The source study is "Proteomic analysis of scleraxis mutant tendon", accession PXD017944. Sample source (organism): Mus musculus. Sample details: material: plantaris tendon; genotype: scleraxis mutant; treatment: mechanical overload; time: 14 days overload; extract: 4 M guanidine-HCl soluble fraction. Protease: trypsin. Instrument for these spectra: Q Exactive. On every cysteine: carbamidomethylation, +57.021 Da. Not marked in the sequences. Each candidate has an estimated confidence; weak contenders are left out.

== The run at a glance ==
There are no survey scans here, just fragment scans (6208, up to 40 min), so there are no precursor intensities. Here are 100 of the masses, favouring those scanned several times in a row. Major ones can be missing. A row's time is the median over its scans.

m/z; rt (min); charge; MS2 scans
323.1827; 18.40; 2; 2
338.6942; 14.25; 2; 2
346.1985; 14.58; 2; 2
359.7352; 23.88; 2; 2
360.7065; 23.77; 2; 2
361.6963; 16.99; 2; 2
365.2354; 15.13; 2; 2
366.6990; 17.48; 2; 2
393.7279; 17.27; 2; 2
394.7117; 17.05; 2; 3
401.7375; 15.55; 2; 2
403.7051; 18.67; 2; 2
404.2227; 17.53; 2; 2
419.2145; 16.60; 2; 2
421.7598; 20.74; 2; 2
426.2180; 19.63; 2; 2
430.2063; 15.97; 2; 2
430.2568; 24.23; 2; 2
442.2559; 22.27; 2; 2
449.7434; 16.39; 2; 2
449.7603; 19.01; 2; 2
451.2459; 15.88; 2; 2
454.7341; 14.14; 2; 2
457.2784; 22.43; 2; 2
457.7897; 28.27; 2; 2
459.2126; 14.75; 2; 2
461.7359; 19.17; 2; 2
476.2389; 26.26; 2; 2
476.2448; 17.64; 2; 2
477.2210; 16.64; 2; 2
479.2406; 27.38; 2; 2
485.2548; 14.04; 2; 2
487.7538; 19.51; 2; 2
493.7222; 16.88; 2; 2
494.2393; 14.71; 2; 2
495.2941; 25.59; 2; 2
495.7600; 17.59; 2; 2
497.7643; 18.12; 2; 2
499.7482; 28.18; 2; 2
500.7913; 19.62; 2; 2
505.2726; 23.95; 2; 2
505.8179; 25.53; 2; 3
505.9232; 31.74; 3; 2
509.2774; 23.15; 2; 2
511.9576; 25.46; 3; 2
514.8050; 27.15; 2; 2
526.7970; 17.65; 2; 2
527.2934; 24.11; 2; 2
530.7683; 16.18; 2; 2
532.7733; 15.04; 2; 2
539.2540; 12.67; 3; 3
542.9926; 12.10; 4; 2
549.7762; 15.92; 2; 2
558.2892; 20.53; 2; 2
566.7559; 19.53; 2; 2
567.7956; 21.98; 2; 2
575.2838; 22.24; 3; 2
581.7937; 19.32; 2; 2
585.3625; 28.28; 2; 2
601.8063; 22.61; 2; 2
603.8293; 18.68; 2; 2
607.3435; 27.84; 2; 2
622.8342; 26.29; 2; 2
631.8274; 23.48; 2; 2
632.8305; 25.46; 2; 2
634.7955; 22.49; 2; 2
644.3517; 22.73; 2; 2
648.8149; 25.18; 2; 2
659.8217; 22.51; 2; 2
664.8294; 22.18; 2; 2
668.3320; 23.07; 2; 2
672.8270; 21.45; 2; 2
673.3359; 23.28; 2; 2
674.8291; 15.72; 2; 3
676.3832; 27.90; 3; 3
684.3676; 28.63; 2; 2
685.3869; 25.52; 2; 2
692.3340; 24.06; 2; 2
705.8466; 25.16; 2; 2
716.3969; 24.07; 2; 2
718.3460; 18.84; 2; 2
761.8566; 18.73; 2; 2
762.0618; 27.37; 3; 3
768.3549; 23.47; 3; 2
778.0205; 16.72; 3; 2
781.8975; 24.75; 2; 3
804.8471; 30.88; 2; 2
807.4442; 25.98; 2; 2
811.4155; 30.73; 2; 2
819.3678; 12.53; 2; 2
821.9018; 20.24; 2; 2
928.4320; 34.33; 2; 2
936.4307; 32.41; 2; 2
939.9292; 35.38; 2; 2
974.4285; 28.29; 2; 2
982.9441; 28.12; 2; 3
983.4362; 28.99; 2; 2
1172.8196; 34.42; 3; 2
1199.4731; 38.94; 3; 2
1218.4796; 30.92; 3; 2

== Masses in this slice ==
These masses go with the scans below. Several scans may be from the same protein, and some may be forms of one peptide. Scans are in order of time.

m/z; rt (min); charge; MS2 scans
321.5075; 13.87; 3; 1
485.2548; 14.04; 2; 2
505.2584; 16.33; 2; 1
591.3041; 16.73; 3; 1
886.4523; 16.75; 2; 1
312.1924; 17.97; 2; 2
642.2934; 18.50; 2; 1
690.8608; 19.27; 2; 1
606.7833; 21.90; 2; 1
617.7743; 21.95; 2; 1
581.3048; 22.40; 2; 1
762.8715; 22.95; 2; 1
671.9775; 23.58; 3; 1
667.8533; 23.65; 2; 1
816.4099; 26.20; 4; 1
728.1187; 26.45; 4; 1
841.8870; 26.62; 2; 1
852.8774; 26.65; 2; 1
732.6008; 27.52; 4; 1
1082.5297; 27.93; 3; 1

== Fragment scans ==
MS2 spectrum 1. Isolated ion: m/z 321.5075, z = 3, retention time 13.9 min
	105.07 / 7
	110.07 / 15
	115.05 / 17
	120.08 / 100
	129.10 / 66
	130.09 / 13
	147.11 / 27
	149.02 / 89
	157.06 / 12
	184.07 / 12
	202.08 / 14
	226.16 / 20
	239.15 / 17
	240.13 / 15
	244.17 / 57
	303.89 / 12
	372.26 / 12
Plausible peptides:
* SNNFQKPK | confident, 98%
From: Myosin-4 (Myh4, Q5SX39) (or a close relative)
Annotated peaks: 147.11 -> y1, 244.17 -> y2, 372.26 -> y3, 202.08 -> b2, 129.10 -> y1-H2O, 130.09 -> y1-NH3, 226.16 -> y2-H2O, 184.07 -> b2-H2O, 120.08 -> imm. F

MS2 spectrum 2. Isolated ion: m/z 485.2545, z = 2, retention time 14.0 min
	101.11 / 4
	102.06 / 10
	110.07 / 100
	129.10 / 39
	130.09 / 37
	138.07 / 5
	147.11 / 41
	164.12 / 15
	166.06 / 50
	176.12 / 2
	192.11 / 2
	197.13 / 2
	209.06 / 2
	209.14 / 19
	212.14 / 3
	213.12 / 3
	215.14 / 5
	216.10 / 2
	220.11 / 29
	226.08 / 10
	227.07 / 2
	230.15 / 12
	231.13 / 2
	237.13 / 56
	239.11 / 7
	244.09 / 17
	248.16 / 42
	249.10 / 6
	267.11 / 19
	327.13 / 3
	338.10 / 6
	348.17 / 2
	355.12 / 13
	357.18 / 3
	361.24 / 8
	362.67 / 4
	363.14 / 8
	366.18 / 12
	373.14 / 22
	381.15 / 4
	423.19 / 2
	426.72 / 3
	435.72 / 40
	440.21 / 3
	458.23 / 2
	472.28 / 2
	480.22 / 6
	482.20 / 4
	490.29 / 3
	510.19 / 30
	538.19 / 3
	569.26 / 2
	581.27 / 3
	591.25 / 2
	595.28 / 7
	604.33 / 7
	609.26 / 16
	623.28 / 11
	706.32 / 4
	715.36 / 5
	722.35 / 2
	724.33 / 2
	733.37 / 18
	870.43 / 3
Plausible peptides:
* VHENEITK | confident, 99%
From: Decorin (Dcn, P28654)
Annotated peaks: 147.11 -> y1, 248.16 -> y2, 361.24 -> y3, 490.29 -> y4, 604.33 -> y5, 733.37 -> y6, 870.43 -> y7, 435.72 -> y7++, 237.13 -> b2, 366.18 -> b3, 480.22 -> b4, 609.26 -> b5, 722.35 -> b6, 129.10 -> y1-H2O, 130.09 -> y1-NH3, 230.15 -> y2-H2O, 231.13 -> y2-NH3, 472.28 -> y4-H2O, 715.36 -> y6-H2O, 426.72 -> y7-H2O++, 348.17 -> b3-H2O, 591.25 -> b5-H2O, 209.14 -> a2, 581.27 -> a5, 197.13 -> internal IT-H2O, 215.14 -> internal IT, 216.10 -> internal EN-CO, 226.08 -> internal EN-H2O, 239.11 -> internal HE-CO, 244.09 -> internal EN, 249.10 -> internal HE-H2O, 267.11 -> internal HE, 355.12 -> internal ENE-H2O, 357.18 -> internal NEI, 363.14 -> internal HEN-H2O, 373.14 -> internal ENE, 381.15 -> internal HEN, 458.23 -> internal NEIT, 510.19 -> internal HENE, 101.11 -> imm. K, 102.06 -> imm. E, 110.07 -> imm. H

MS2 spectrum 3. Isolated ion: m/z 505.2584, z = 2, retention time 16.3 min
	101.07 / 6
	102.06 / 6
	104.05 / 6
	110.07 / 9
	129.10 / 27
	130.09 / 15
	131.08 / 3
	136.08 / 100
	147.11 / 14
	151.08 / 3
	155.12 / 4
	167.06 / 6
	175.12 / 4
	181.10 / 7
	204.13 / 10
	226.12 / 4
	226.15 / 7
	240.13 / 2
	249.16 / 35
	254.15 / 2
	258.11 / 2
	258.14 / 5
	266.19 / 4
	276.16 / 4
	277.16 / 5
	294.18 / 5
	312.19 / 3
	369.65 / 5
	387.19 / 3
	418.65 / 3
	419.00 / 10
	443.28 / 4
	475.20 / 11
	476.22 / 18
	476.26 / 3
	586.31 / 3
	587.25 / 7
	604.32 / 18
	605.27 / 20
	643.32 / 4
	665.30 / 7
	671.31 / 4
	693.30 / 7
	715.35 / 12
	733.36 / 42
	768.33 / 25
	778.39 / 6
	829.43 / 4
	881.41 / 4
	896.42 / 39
Plausible peptides: not identified

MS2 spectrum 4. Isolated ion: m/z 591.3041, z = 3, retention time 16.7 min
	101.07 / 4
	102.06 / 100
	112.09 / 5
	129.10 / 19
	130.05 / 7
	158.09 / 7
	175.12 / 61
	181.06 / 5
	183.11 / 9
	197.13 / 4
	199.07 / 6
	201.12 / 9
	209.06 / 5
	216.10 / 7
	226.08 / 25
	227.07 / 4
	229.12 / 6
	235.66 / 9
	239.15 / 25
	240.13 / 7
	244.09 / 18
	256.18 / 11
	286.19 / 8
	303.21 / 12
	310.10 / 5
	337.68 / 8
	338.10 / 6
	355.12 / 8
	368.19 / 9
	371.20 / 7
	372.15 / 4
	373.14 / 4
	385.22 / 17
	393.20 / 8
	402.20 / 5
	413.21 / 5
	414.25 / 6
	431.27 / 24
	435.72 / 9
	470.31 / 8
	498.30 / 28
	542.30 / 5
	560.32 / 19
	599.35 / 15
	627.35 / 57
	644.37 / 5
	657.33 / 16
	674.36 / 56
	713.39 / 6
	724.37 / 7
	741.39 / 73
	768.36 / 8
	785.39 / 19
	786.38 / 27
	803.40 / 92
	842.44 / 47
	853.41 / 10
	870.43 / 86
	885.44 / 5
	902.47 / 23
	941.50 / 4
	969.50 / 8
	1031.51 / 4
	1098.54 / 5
Plausible peptides:
* VRELENEVENEQKR | confident, 99%
From: Myosin-4 (Myh4, Q5SX39)
Annotated peaks: 175.12 -> y1, 303.21 -> y2, 431.27 -> y3, 560.32 -> y4, 674.36 -> y5, 337.68 -> y5++, 803.40 -> y6, 402.20 -> y6++, 902.47 -> y7, 1031.51 -> y8, 256.18 -> b2, 385.22 -> b3, 498.30 -> b4, 627.35 -> b5, 741.39 -> b6, 371.20 -> b6++, 870.43 -> b7, 435.72 -> b7++, 969.50 -> b8, 1098.54 -> b9, 158.09 -> y1-NH3, 286.19 -> y2-NH3, 414.25 -> y3-NH3, 542.30 -> y4-H2O, 657.33 -> y5-NH3, 785.39 -> y6-H2O, 786.38 -> y6-NH3, 393.20 -> y6-H2O++, 885.44 -> y7-NH3, 239.15 -> b2-NH3, 368.19 -> b3-NH3, 724.37 -> b6-NH3, 853.41 -> b7-NH3, 470.31 -> a4, 599.35 -> a5, 713.39 -> a6, 842.44 -> a7, 941.50 -> a8, 201.12 -> internal EV-CO, 216.10 -> internal EN-CO, 226.08 -> internal EN-H2O, 229.12 -> internal EV, 244.09 -> internal EN, 355.12 -> internal ENE-H2O, 372.15 -> internal NEQ, 373.14 -> internal ENE, 101.07 -> imm. Q, 102.06 -> imm. E, 112.09 -> imm. R-NH3

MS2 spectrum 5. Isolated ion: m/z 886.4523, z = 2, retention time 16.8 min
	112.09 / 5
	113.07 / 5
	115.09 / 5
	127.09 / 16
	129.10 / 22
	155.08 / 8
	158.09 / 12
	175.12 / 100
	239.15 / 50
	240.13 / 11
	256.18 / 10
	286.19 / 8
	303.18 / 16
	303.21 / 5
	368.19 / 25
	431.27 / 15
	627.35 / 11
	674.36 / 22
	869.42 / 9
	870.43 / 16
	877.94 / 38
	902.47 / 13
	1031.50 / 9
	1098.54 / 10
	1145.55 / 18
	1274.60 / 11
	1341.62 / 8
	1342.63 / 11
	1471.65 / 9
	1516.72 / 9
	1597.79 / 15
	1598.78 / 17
Same neutral mass as scan 4, in a different charge state and at about the same time. The peaks in common include that scan's b7, b9, y1, y2, y3, y5, y7 and y8.
Plausible peptides:
* VRELENEVENEQKR | confident, 99%
From: Myosin-4 (Myh4, Q5SX39)
Annotated peaks: 175.12 -> y1, 303.21 -> y2, 431.27 -> y3, 674.36 -> y5, 902.47 -> y7, 1031.50 -> y8, 1145.55 -> y9, 1274.60 -> y10, 1516.72 -> y12, 256.18 -> b2, 627.35 -> b5, 870.43 -> b7, 1098.54 -> b9, 1341.62 -> b11, 1597.79 -> b13, 158.09 -> y1-NH3, 286.19 -> y2-NH3, 239.15 -> b2-NH3, 368.19 -> b3-NH3, 877.94 -> parent-NH3++, 112.09 -> imm. R-NH3, 1598.78 -> b13 iso1

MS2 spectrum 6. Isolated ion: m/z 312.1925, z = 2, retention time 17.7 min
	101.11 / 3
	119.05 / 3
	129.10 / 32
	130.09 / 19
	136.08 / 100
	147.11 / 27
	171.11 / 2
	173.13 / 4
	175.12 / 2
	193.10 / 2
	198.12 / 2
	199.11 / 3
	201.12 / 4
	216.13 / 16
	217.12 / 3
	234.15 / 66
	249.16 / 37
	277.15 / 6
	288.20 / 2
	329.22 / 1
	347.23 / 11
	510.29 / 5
Plausible peptides: unassigned

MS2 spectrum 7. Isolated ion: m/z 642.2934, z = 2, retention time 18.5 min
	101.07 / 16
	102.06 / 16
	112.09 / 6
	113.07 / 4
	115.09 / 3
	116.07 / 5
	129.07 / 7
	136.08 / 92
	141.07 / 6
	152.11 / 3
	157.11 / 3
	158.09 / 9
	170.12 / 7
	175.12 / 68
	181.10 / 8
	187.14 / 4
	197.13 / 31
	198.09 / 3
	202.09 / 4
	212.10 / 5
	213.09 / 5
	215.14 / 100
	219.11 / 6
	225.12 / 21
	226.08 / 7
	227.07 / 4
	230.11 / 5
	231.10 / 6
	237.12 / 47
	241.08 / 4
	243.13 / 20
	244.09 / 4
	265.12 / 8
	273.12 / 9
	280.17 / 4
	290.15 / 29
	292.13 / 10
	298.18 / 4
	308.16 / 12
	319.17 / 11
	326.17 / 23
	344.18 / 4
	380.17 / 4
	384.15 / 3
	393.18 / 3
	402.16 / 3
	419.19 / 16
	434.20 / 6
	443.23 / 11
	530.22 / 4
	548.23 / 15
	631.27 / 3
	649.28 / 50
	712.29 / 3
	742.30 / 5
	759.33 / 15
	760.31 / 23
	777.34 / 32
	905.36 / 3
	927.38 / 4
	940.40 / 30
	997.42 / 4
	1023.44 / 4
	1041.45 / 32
Plausible peptides:
* ELTYQTEEDR | confident, 99%
From: Myosin-4 (Myh4, Q5SX39) (or a close relative)
Annotated peaks: 175.12 -> y1, 290.15 -> y2, 419.19 -> y3, 548.23 -> y4, 649.28 -> y5, 777.34 -> y6, 940.40 -> y7, 1041.45 -> y8, 243.13 -> b2, 344.18 -> b3, 157.11 -> y1-H2O, 158.09 -> y1-NH3, 273.12 -> y2-NH3, 402.16 -> y3-NH3, 530.22 -> y4-H2O, 631.27 -> y5-H2O, 759.33 -> y6-H2O, 760.31 -> y6-NH3, 380.17 -> y6-H2O++, 1023.44 -> y8-H2O, 225.12 -> b2-H2O, 326.17 -> b3-H2O, 102.06 -> a1, 215.14 -> a2, 212.10 -> internal QT-H2O, 213.09 -> internal TE-H2O, 230.11 -> internal QT, 231.10 -> internal TE, 237.12 -> internal TY-CO, 265.12 -> internal TY, 292.13 -> internal YQ, 393.18 -> internal TYQ, 101.07 -> imm. Q, 112.09 -> imm. R-NH3, 136.08 -> imm. Y

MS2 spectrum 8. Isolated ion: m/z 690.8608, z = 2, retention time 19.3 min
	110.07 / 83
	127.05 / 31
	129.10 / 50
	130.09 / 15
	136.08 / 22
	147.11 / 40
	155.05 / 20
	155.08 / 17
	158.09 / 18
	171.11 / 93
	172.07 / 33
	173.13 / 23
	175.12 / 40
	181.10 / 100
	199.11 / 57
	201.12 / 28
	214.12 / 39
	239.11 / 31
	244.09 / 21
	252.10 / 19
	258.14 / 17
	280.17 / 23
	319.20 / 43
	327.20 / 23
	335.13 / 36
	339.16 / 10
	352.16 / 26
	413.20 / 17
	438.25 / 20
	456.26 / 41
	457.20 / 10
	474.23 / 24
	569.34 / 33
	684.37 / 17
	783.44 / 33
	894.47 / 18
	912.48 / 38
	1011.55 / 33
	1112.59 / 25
Plausible peptides:
* GNPTVEVDLHTAK | confident, 99%
From: Beta-enolase (Eno3, P21550)
Annotated peaks: 147.11 -> y1, 319.20 -> y3, 456.26 -> y4, 569.34 -> y5, 684.37 -> y6, 783.44 -> y7, 912.48 -> y8, 1011.55 -> y9, 1112.59 -> y10, 172.07 -> b2, 129.10 -> y1-H2O, 130.09 -> y1-NH3, 201.12 -> y2-NH3, 438.25 -> y4-H2O, 894.47 -> y8-H2O, 155.05 -> b2-NH3, 252.10 -> b3-NH3, 352.16 -> b4-H2O, 171.11 -> internal PT-CO, 181.10 -> internal PT-H2O, 199.11 -> internal PT, 239.11 -> internal HT, 110.07 -> imm. H

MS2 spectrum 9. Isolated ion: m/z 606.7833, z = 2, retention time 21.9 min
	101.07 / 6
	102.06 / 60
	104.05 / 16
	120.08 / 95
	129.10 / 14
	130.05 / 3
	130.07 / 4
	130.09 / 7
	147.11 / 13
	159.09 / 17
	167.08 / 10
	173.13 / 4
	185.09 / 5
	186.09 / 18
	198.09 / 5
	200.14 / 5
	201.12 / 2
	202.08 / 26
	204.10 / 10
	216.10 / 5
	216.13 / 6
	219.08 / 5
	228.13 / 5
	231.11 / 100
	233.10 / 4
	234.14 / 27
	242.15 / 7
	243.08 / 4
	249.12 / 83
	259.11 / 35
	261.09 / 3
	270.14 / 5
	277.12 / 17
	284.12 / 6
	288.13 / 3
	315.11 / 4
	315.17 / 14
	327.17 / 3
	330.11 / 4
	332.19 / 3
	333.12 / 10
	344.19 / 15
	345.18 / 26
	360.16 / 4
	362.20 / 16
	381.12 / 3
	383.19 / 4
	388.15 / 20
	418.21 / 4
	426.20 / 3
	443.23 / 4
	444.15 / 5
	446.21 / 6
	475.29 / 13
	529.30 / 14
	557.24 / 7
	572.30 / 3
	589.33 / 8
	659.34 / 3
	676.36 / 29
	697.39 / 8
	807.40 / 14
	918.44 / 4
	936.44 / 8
Plausible peptides:
* EFEMSNLQSK | confident, 99%
From: Myosin-4 (Myh4, Q5SX39) (or a close relative)
Annotated peaks: 147.11 -> y1, 234.14 -> y2, 362.20 -> y3, 475.29 -> y4, 589.33 -> y5, 676.36 -> y6, 807.40 -> y7, 936.44 -> y8, 277.12 -> b2, 129.10 -> y1-H2O, 130.09 -> y1-NH3, 216.13 -> y2-H2O, 344.19 -> y3-H2O, 345.18 -> y3-NH3, 572.30 -> y5-NH3, 659.34 -> y6-NH3, 918.44 -> y8-H2O, 259.11 -> b2-H2O, 388.15 -> b3-H2O, 102.06 -> a1, 249.12 -> a2, 198.09 -> internal QS-H2O, 200.14 -> internal NL-CO, 202.08 -> internal SN, 216.10 -> internal QS, 219.08 -> internal MS, 228.13 -> internal NL, 233.10 -> internal EM-CO, 242.15 -> internal LQ, 243.08 -> internal EM-H2O, 261.09 -> internal EM, 315.11 -> internal MSN-H2O, 315.17 -> internal SNL, 333.12 -> internal MSN, 443.23 -> internal SNLQ, 446.21 -> internal MSNL, 101.07 -> imm. Q, 104.05 -> imm. M, 120.08 -> imm. F

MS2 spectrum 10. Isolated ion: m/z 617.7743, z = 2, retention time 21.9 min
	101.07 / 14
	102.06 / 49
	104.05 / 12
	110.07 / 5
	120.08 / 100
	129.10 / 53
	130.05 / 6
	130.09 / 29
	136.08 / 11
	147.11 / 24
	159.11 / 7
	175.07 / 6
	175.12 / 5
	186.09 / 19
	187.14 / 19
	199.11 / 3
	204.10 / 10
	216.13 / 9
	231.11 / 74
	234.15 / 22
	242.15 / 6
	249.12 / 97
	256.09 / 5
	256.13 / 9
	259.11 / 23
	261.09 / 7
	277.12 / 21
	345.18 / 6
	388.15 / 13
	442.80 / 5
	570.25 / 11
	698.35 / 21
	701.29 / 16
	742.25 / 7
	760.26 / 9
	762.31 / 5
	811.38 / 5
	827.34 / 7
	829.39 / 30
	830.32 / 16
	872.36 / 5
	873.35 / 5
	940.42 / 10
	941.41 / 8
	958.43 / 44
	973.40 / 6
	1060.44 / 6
Plausible peptides: no confident match

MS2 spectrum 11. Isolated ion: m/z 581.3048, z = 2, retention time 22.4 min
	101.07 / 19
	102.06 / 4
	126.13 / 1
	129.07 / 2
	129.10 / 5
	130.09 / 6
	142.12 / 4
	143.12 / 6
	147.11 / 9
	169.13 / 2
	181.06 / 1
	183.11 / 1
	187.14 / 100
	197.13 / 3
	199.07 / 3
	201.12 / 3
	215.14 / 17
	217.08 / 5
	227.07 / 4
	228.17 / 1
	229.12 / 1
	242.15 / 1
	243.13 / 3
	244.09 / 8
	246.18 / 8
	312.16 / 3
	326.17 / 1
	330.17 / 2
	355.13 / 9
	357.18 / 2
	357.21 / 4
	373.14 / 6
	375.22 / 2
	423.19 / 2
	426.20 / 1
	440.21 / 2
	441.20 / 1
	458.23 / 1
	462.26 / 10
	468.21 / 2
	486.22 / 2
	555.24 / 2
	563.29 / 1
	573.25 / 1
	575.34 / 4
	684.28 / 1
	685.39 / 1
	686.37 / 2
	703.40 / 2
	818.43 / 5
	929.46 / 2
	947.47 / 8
Plausible peptides:
* TLEDQLSEVK | confident, 99%
From: Myosin-4 (Myh4, Q5SX39)
Annotated peaks: 147.11 -> y1, 246.18 -> y2, 375.22 -> y3, 462.26 -> y4, 575.34 -> y5, 703.40 -> y6, 818.43 -> y7, 947.47 -> y8, 215.14 -> b2, 129.10 -> y1-H2O, 130.09 -> y1-NH3, 228.17 -> y2-H2O, 357.21 -> y3-H2O, 685.39 -> y6-H2O, 686.37 -> y6-NH3, 929.46 -> y8-H2O, 197.13 -> b2-H2O, 326.17 -> b3-H2O, 441.20 -> b4-H2O, 187.14 -> a2, 183.11 -> internal LS-H2O, 199.07 -> internal SE-H2O, 201.12 -> internal LS, 217.08 -> internal SE, 229.12 -> internal EV, 242.15 -> internal QL, 243.13 -> internal LE, 244.09 -> internal DQ, 312.16 -> internal LSE-H2O, 330.17 -> internal LSE, 355.13 -> internal EDQ-H2O, 357.18 -> internal DQL, 373.14 -> internal EDQ, 458.23 -> internal QLSE, 486.22 -> internal LEDQ, 101.07 -> imm. Q, 102.06 -> imm. E

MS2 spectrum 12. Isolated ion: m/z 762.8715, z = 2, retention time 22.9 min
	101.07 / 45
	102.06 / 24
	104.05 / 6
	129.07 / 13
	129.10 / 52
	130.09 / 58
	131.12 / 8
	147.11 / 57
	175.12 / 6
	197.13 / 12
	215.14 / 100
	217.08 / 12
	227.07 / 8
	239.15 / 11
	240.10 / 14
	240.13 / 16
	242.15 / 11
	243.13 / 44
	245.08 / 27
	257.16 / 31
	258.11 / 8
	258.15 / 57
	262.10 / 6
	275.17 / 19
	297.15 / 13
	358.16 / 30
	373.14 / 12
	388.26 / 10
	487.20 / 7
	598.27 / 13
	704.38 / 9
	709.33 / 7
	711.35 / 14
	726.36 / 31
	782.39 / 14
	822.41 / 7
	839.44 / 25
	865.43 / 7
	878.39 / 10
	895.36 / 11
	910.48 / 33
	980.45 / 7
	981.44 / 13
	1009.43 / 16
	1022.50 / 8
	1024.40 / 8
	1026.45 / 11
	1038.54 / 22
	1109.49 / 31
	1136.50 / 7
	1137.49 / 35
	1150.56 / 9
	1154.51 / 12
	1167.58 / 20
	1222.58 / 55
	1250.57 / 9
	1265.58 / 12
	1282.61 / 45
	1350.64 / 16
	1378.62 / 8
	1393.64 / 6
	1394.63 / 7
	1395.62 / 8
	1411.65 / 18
Plausible peptides: no reliable match

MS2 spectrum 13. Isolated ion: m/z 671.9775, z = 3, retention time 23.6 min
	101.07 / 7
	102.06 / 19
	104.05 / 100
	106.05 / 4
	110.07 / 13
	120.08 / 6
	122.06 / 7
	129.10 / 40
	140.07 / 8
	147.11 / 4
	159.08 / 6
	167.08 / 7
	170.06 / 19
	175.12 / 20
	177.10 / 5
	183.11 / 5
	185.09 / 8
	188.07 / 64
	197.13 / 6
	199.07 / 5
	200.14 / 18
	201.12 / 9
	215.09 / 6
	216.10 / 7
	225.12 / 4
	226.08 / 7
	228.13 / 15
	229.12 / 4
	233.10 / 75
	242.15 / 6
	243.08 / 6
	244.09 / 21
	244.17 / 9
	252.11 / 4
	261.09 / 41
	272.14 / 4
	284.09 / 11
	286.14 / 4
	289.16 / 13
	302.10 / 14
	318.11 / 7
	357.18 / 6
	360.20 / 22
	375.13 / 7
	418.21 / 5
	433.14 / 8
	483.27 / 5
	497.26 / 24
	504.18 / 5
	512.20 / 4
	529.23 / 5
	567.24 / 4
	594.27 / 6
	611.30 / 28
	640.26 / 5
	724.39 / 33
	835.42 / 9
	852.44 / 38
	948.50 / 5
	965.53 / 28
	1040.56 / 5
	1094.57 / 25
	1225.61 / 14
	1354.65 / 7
Plausible peptides:
* MEGDLNEMEIQLNHANR | confident, 99%
From: Myosin-4 (Myh4, Q5SX39) (or a close relative)
Annotated peaks: 175.12 -> y1, 289.16 -> y2, 360.20 -> y3, 497.26 -> y4, 611.30 -> y5, 724.39 -> y6, 852.44 -> y7, 965.53 -> y8, 483.27 -> y8++, 1094.57 -> y9, 1225.61 -> y10, 1354.65 -> y11, 261.09 -> b2, 318.11 -> b3, 433.14 -> b4, 272.14 -> y2-NH3, 594.27 -> y5-NH3, 835.42 -> y7-NH3, 418.21 -> y7-NH3++, 948.50 -> y8-NH3, 243.08 -> b2-H2O, 233.10 -> a2, 200.14 -> internal LN-CO, 201.12 -> internal DL-CO, 216.10 -> internal NE-CO, 226.08 -> internal NE-H2O, 228.13 -> internal LN, 229.12 -> internal DL, 242.15 -> internal IQ, 244.09 -> internal NE, 252.11 -> internal NH, 284.09 -> internal EGD-H2O, 286.14 -> internal GDL, 302.10 -> internal EGD, 357.18 -> internal LNE, 375.13 -> internal NEM, 504.18 -> internal NEME, 101.07 -> imm. Q, 102.06 -> imm. E, 104.05 -> imm. M, 110.07 -> imm. H

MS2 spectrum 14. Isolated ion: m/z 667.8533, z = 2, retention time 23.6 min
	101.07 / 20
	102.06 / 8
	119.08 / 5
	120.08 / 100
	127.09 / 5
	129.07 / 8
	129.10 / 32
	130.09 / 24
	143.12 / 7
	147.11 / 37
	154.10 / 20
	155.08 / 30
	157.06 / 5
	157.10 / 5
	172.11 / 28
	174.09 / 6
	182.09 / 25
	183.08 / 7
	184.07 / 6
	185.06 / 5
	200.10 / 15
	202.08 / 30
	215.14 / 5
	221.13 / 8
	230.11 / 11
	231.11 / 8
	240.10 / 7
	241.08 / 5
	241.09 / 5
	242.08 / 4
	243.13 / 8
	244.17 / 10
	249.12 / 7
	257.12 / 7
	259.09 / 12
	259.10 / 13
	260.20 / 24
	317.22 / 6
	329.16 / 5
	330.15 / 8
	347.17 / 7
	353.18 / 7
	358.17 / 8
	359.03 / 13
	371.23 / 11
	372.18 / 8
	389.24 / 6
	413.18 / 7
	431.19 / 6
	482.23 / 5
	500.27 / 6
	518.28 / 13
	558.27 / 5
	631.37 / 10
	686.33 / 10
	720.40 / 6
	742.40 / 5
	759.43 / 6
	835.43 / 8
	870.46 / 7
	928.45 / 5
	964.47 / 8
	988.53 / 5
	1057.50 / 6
Plausible peptides:
* QAFTQQIEELK | confident, 99%
From: Myosin-4 (Myh4, Q5SX39) (or a close relative)
Annotated peaks: 147.11 -> y1, 260.20 -> y2, 389.24 -> y3, 518.28 -> y4, 631.37 -> y5, 759.43 -> y6, 988.53 -> y8, 200.10 -> b2, 347.17 -> b3, 129.10 -> y1-H2O, 130.09 -> y1-NH3, 371.23 -> y3-H2O, 500.27 -> y4-H2O, 742.40 -> y6-NH3, 870.46 -> y7-NH3, 182.09 -> b2-H2O, 183.08 -> b2-NH3, 329.16 -> b3-H2O, 330.15 -> b3-NH3, 431.19 -> b4-NH3, 558.27 -> b5-H2O, 686.33 -> b6-H2O, 928.45 -> b8-H2O, 1057.50 -> b9-H2O, 101.07 -> a1, 172.11 -> a2, 215.14 -> internal IE-CO, 221.13 -> internal FT-CO, 230.11 -> internal TQ, 231.11 -> internal FT-H2O, 241.08 -> internal EE-H2O, 243.13 -> internal IE, 249.12 -> internal FT, 257.12 -> internal QQ, 259.09 -> internal EE, 358.17 -> internal TQQ, 372.18 -> internal IEE, 102.06 -> imm. E, 120.08 -> imm. F

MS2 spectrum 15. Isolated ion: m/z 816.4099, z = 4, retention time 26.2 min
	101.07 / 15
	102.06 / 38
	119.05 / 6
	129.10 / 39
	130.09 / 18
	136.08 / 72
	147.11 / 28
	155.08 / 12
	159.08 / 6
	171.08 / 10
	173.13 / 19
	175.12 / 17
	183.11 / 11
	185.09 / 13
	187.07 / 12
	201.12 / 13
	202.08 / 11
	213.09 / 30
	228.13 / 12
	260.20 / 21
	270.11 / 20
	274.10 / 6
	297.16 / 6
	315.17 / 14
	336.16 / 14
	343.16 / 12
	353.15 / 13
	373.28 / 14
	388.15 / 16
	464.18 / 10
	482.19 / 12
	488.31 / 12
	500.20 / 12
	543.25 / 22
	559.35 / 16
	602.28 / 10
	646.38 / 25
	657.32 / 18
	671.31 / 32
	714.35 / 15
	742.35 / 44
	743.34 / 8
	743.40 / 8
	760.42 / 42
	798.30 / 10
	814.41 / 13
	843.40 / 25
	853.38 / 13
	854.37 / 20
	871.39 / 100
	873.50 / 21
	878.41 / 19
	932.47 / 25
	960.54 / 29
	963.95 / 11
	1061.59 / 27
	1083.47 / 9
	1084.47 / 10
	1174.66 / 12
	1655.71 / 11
Plausible peptides:
* QREEQAEPDGTEVADKAAYLTSLNSADLLK | confident, 99%
From: Myosin-4 (Myh4, Q5SX39)
Annotated peaks: 147.11 -> y1, 260.20 -> y2, 373.28 -> y3, 488.31 -> y4, 559.35 -> y5, 646.38 -> y6, 760.42 -> y7, 873.50 -> y8, 960.54 -> y9, 1061.59 -> y10, 1174.66 -> y11, 543.25 -> b4, 671.31 -> b5, 336.16 -> b5++, 742.35 -> b6, 871.39 -> b7, 1083.47 -> b9, 1655.71 -> b15, 129.10 -> y1-H2O, 130.09 -> y1-NH3, 853.38 -> b7-H2O, 854.37 -> b7-NH3, 101.07 -> a1, 714.35 -> a6, 843.40 -> a7, 159.08 -> internal GT, 173.13 -> internal SL-CO, 183.11 -> internal SL-H2O, 185.09 -> internal PD-CO, 187.07 -> internal AD, 201.12 -> internal SL, 202.08 -> internal NS, 213.09 -> internal PD, 228.13 -> internal LN, 270.11 -> internal PDG, 274.10 -> internal DGT, 315.17 -> internal ADK, 388.15 -> internal NSAD, 500.20 -> internal PDGTE, 102.06 -> imm. E, 136.08 -> imm. Y, 1084.47 -> b9 iso1

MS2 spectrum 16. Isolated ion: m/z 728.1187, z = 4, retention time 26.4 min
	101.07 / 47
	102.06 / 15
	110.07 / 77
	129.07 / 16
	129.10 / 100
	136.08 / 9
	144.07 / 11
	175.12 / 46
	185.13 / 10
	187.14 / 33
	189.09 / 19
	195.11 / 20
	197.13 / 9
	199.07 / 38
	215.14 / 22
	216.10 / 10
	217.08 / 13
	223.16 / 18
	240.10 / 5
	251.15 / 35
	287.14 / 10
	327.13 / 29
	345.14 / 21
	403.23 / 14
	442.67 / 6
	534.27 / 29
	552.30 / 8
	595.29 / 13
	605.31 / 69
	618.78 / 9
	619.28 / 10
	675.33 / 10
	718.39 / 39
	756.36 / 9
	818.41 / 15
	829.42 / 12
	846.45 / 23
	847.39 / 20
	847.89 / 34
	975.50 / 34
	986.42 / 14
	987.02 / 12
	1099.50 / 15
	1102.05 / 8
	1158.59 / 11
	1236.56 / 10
Plausible peptides:
* DTQLHLDDALRGQDDLKEQLAMVER | confident, 99%
From: Myosin-4 (Myh4, Q5SX39)
Annotated peaks: 175.12 -> y1, 403.23 -> y3, 534.27 -> y4, 605.31 -> y5, 718.39 -> y6, 846.45 -> y7, 975.50 -> y8, 552.30 -> y9++, 217.08 -> b2, 345.14 -> b3, 595.29 -> b5, 847.39 -> b15++, 287.14 -> y2-NH3, 829.42 -> y7-NH3, 199.07 -> b2-H2O, 327.13 -> b3-H2O, 189.09 -> a2, 185.13 -> internal AL, 223.16 -> internal LH-CO, 251.15 -> internal LH, 101.07 -> imm. Q, 102.06 -> imm. E, 110.07 -> imm. H, 847.89 -> b15++ iso1

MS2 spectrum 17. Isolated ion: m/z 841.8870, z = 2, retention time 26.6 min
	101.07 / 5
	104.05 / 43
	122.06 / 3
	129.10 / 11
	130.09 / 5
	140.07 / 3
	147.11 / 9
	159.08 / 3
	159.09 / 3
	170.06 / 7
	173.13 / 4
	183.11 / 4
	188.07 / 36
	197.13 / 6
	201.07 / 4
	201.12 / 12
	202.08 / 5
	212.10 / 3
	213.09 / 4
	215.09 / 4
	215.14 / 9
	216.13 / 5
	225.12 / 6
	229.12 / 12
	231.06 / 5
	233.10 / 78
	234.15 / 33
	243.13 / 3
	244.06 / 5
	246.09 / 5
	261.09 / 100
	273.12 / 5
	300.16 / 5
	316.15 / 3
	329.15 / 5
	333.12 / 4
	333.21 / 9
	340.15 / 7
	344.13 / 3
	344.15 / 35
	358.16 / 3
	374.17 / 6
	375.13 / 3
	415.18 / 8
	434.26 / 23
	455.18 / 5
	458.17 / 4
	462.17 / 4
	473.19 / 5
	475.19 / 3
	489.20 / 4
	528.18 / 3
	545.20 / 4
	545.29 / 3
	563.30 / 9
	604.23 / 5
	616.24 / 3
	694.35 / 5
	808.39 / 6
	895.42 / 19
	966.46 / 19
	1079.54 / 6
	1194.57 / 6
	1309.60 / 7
Plausible peptides:
* MEIDDLASNMETVSK | confident, 99%
From: Myosin-4 (Myh4, Q5SX39)
Annotated peaks: 147.11 -> y1, 234.15 -> y2, 333.21 -> y3, 434.26 -> y4, 563.30 -> y5, 694.35 -> y6, 808.39 -> y7, 895.42 -> y8, 966.46 -> y9, 1079.54 -> y10, 1194.57 -> y11, 1309.60 -> y12, 261.09 -> b2, 374.17 -> b3, 489.20 -> b4, 604.23 -> b5, 129.10 -> y1-H2O, 130.09 -> y1-NH3, 216.13 -> y2-H2O, 545.29 -> y5-H2O, 233.10 -> a2, 159.08 -> internal AS, 173.13 -> internal TV-CO, 183.11 -> internal TV-H2O, 201.12 -> internal TV, 202.08 -> internal SN, 215.14 -> internal EI-CO, 225.12 -> internal EI-H2O, 229.12 -> internal ID, 231.06 -> internal DD, 243.13 -> internal EI, 246.09 -> internal NM, 273.12 -> internal ASN, 300.16 -> internal DLA, 333.12 -> internal SNM, 340.15 -> internal EID-H2O, 344.15 -> internal IDD, 358.16 -> internal EID, 375.13 -> internal NME, 415.18 -> internal DDLA, 462.17 -> internal SNME, 473.19 -> internal EIDD, 104.05 -> imm. M

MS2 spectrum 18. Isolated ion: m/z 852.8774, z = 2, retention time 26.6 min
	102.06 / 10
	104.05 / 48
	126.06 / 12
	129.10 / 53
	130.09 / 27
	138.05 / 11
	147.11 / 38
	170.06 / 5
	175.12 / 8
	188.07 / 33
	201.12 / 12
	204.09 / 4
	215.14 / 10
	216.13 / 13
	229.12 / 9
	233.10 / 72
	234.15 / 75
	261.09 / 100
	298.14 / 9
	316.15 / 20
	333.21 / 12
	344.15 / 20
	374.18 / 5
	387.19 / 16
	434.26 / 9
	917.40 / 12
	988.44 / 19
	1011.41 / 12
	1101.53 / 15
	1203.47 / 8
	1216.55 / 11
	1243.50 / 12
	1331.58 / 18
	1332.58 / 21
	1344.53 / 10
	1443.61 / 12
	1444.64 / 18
Relative to scan 17, this peptide measures about 21.98 Da heavier. The peaks in common include that scan's b2, b3, y1, y2, y3 and y4. Shifted by that mass: scan 17's y8 to 917.40, y9 to 988.44, y10 to 1101.53, y11 to 1216.55, y12 to 1331.58.
Plausible peptides:
* MEIDDLASNMETVSK with a sodium ion in place of a proton (+21.982 Da) (unlocalised) | fairly confident, 90%
From: Myosin-4 (Myh4, Q5SX39)
Annotated peaks: 147.11 -> y1, 234.15 -> y2, 333.21 -> y3, 434.26 -> y4, 917.40 -> y8, 988.44 -> y9, 1101.53 -> y10, 1216.55 -> y11, 1331.58 -> y12, 261.09 -> b2, 374.18 -> b3, 129.10 -> y1-H2O, 130.09 -> y1-NH3, 216.13 -> y2-H2O, 233.10 -> a2, 201.12 -> internal TV, 229.12 -> internal ID, 344.15 -> internal IDD, 387.19 -> internal DLAS, 102.06 -> imm. E, 104.05 -> imm. M, 1332.58 -> y12 iso1

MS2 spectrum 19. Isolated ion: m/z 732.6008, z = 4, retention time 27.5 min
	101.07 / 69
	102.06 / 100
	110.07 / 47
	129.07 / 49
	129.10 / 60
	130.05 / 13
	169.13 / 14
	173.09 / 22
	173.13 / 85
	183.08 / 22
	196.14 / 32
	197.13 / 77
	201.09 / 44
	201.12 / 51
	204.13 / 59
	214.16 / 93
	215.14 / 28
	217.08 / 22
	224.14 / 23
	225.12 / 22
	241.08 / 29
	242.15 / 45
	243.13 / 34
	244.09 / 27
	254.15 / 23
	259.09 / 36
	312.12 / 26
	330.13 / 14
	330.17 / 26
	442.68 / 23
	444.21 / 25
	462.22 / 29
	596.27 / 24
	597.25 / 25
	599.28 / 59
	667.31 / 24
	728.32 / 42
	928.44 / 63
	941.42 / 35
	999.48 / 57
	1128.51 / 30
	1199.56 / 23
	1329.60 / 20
Plausible peptides:
* QIDQEKSELQASLEEAEASLEHEEGK | fairly confident, 90%
From: Myosin-4 (Myh4, Q5SX39)
Annotated peaks: 204.13 -> y2, 462.22 -> y4, 599.28 -> y5, 728.32 -> y6, 928.44 -> y8, 999.48 -> y9, 1128.51 -> y10, 1199.56 -> y11, 242.15 -> b2, 129.10 -> y1-H2O, 444.21 -> y4-H2O, 224.14 -> b2-H2O, 225.12 -> b2-NH3, 596.27 -> b5-H2O, 597.25 -> b5-NH3, 941.42 -> b8-NH3, 101.07 -> a1, 214.16 -> a2, 173.09 -> internal EA-CO, 173.13 -> internal SL-CO, 183.08 -> internal EA-H2O, 201.09 -> internal EA, 201.12 -> internal SL, 215.14 -> internal EL-CO, 217.08 -> internal SE, 241.08 -> internal EE-H2O, 243.13 -> internal EL, 244.09 -> internal DQ, 259.09 -> internal EE, 312.12 -> internal EEA-H2O, 330.13 -> internal EEA, 330.17 -> internal SEL, 102.06 -> imm. E, 110.07 -> imm. H

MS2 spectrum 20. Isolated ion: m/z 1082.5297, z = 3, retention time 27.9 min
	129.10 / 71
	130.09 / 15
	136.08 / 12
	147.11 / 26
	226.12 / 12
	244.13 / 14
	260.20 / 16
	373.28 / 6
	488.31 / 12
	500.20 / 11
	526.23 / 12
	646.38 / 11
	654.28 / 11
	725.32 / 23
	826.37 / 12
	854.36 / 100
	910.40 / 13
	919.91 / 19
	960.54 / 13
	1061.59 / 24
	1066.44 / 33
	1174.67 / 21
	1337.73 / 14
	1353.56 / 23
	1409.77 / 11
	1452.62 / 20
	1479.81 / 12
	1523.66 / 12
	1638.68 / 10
Relative to scan 15, the neutral mass is about 17.04 Da lighter. Recurring here: scan 15's y1, y2, y3, y4, y6, y9, y10 and y11. Shifted by that mass: that scan's b5 to 654.28, b6 to 725.32, b7 to 854.36, b9 to 1066.44, b15 to 1638.68.
Plausible peptides:
* (pyro)-QREEQAEPDGTEVADKAAYLTSLNSADLLK | confident, 99%
From: Myosin-4 (Myh4, Q5SX39)
Annotated peaks: 147.11 -> y1, 260.20 -> y2, 373.28 -> y3, 488.31 -> y4, 646.38 -> y6, 960.54 -> y9, 1061.59 -> y10, 1174.67 -> y11, 1337.73 -> y12, 1479.81 -> y14, 526.23 -> b4, 654.28 -> b5, 725.32 -> b6, 854.36 -> b7, 1066.44 -> b9, 1353.56 -> b12, 1452.62 -> b13, 1523.66 -> b14, 1638.68 -> b15, 129.10 -> y1-H2O, 130.09 -> y1-NH3, 910.40 -> b17-H2O++, 826.37 -> a7, 244.13 -> internal DK, 500.20 -> internal PDGTE, 136.08 -> imm. Y

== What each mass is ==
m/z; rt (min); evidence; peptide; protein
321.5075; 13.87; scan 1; SNNFQKPK; Myh4 (or a close relative)
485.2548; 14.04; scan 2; VHENEITK; Dcn
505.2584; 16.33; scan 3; unlabelled; -
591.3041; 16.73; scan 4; VRELENEVENEQKR; Myh4
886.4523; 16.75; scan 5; VRELENEVENEQKR; Myh4
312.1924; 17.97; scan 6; unlabelled; -
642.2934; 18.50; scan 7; ELTYQTEEDR; Myh4 (or a close relative)
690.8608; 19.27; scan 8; GNPTVEVDLHTAK; Eno3
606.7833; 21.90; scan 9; EFEMSNLQSK; Myh4 (or a close relative)
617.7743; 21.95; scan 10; unlabelled; -
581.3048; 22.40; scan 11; TLEDQLSEVK; Myh4
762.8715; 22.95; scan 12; unlabelled; -
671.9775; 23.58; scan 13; MEGDLNEMEIQLNHANR; Myh4 (or a close relative)
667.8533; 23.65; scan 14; QAFTQQIEELK; Myh4 (or a close relative)
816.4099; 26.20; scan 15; QREEQAEPDGTEVADKAAYLTSLNSADLLK; Myh4
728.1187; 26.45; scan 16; DTQLHLDDALRGQDDLKEQLAMVER; Myh4
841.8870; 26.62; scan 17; MEIDDLASNMETVSK; Myh4
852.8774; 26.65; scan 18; MEIDDLASNMETVSK + a sodium ion in place of a proton (+21.982 Da) (site open); Myh4
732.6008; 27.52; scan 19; QIDQEKSELQASLEEAEASLEHEEGK; Myh4
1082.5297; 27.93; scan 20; (pyro)-QREEQAEPDGTEVADKAAYLTSLNSADLLK; Myh4

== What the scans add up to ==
- Scans 1, 4, 5, 7, 9, 11, 13, 14, 15, 16, 17, 18, 19 and 20: 11 peptides of Myosin-4 (Myh4, Q5SX39). These scans cover residues 371-400, 563-570, 1088-1097, 1230-1244, 1255-1264, 1310-1320, 1536-1561, 1622-1638, 1656-1680, 1823-1836 and 1853-1862 of its 1939 residues. 5 of the peptides could also come from a close relative.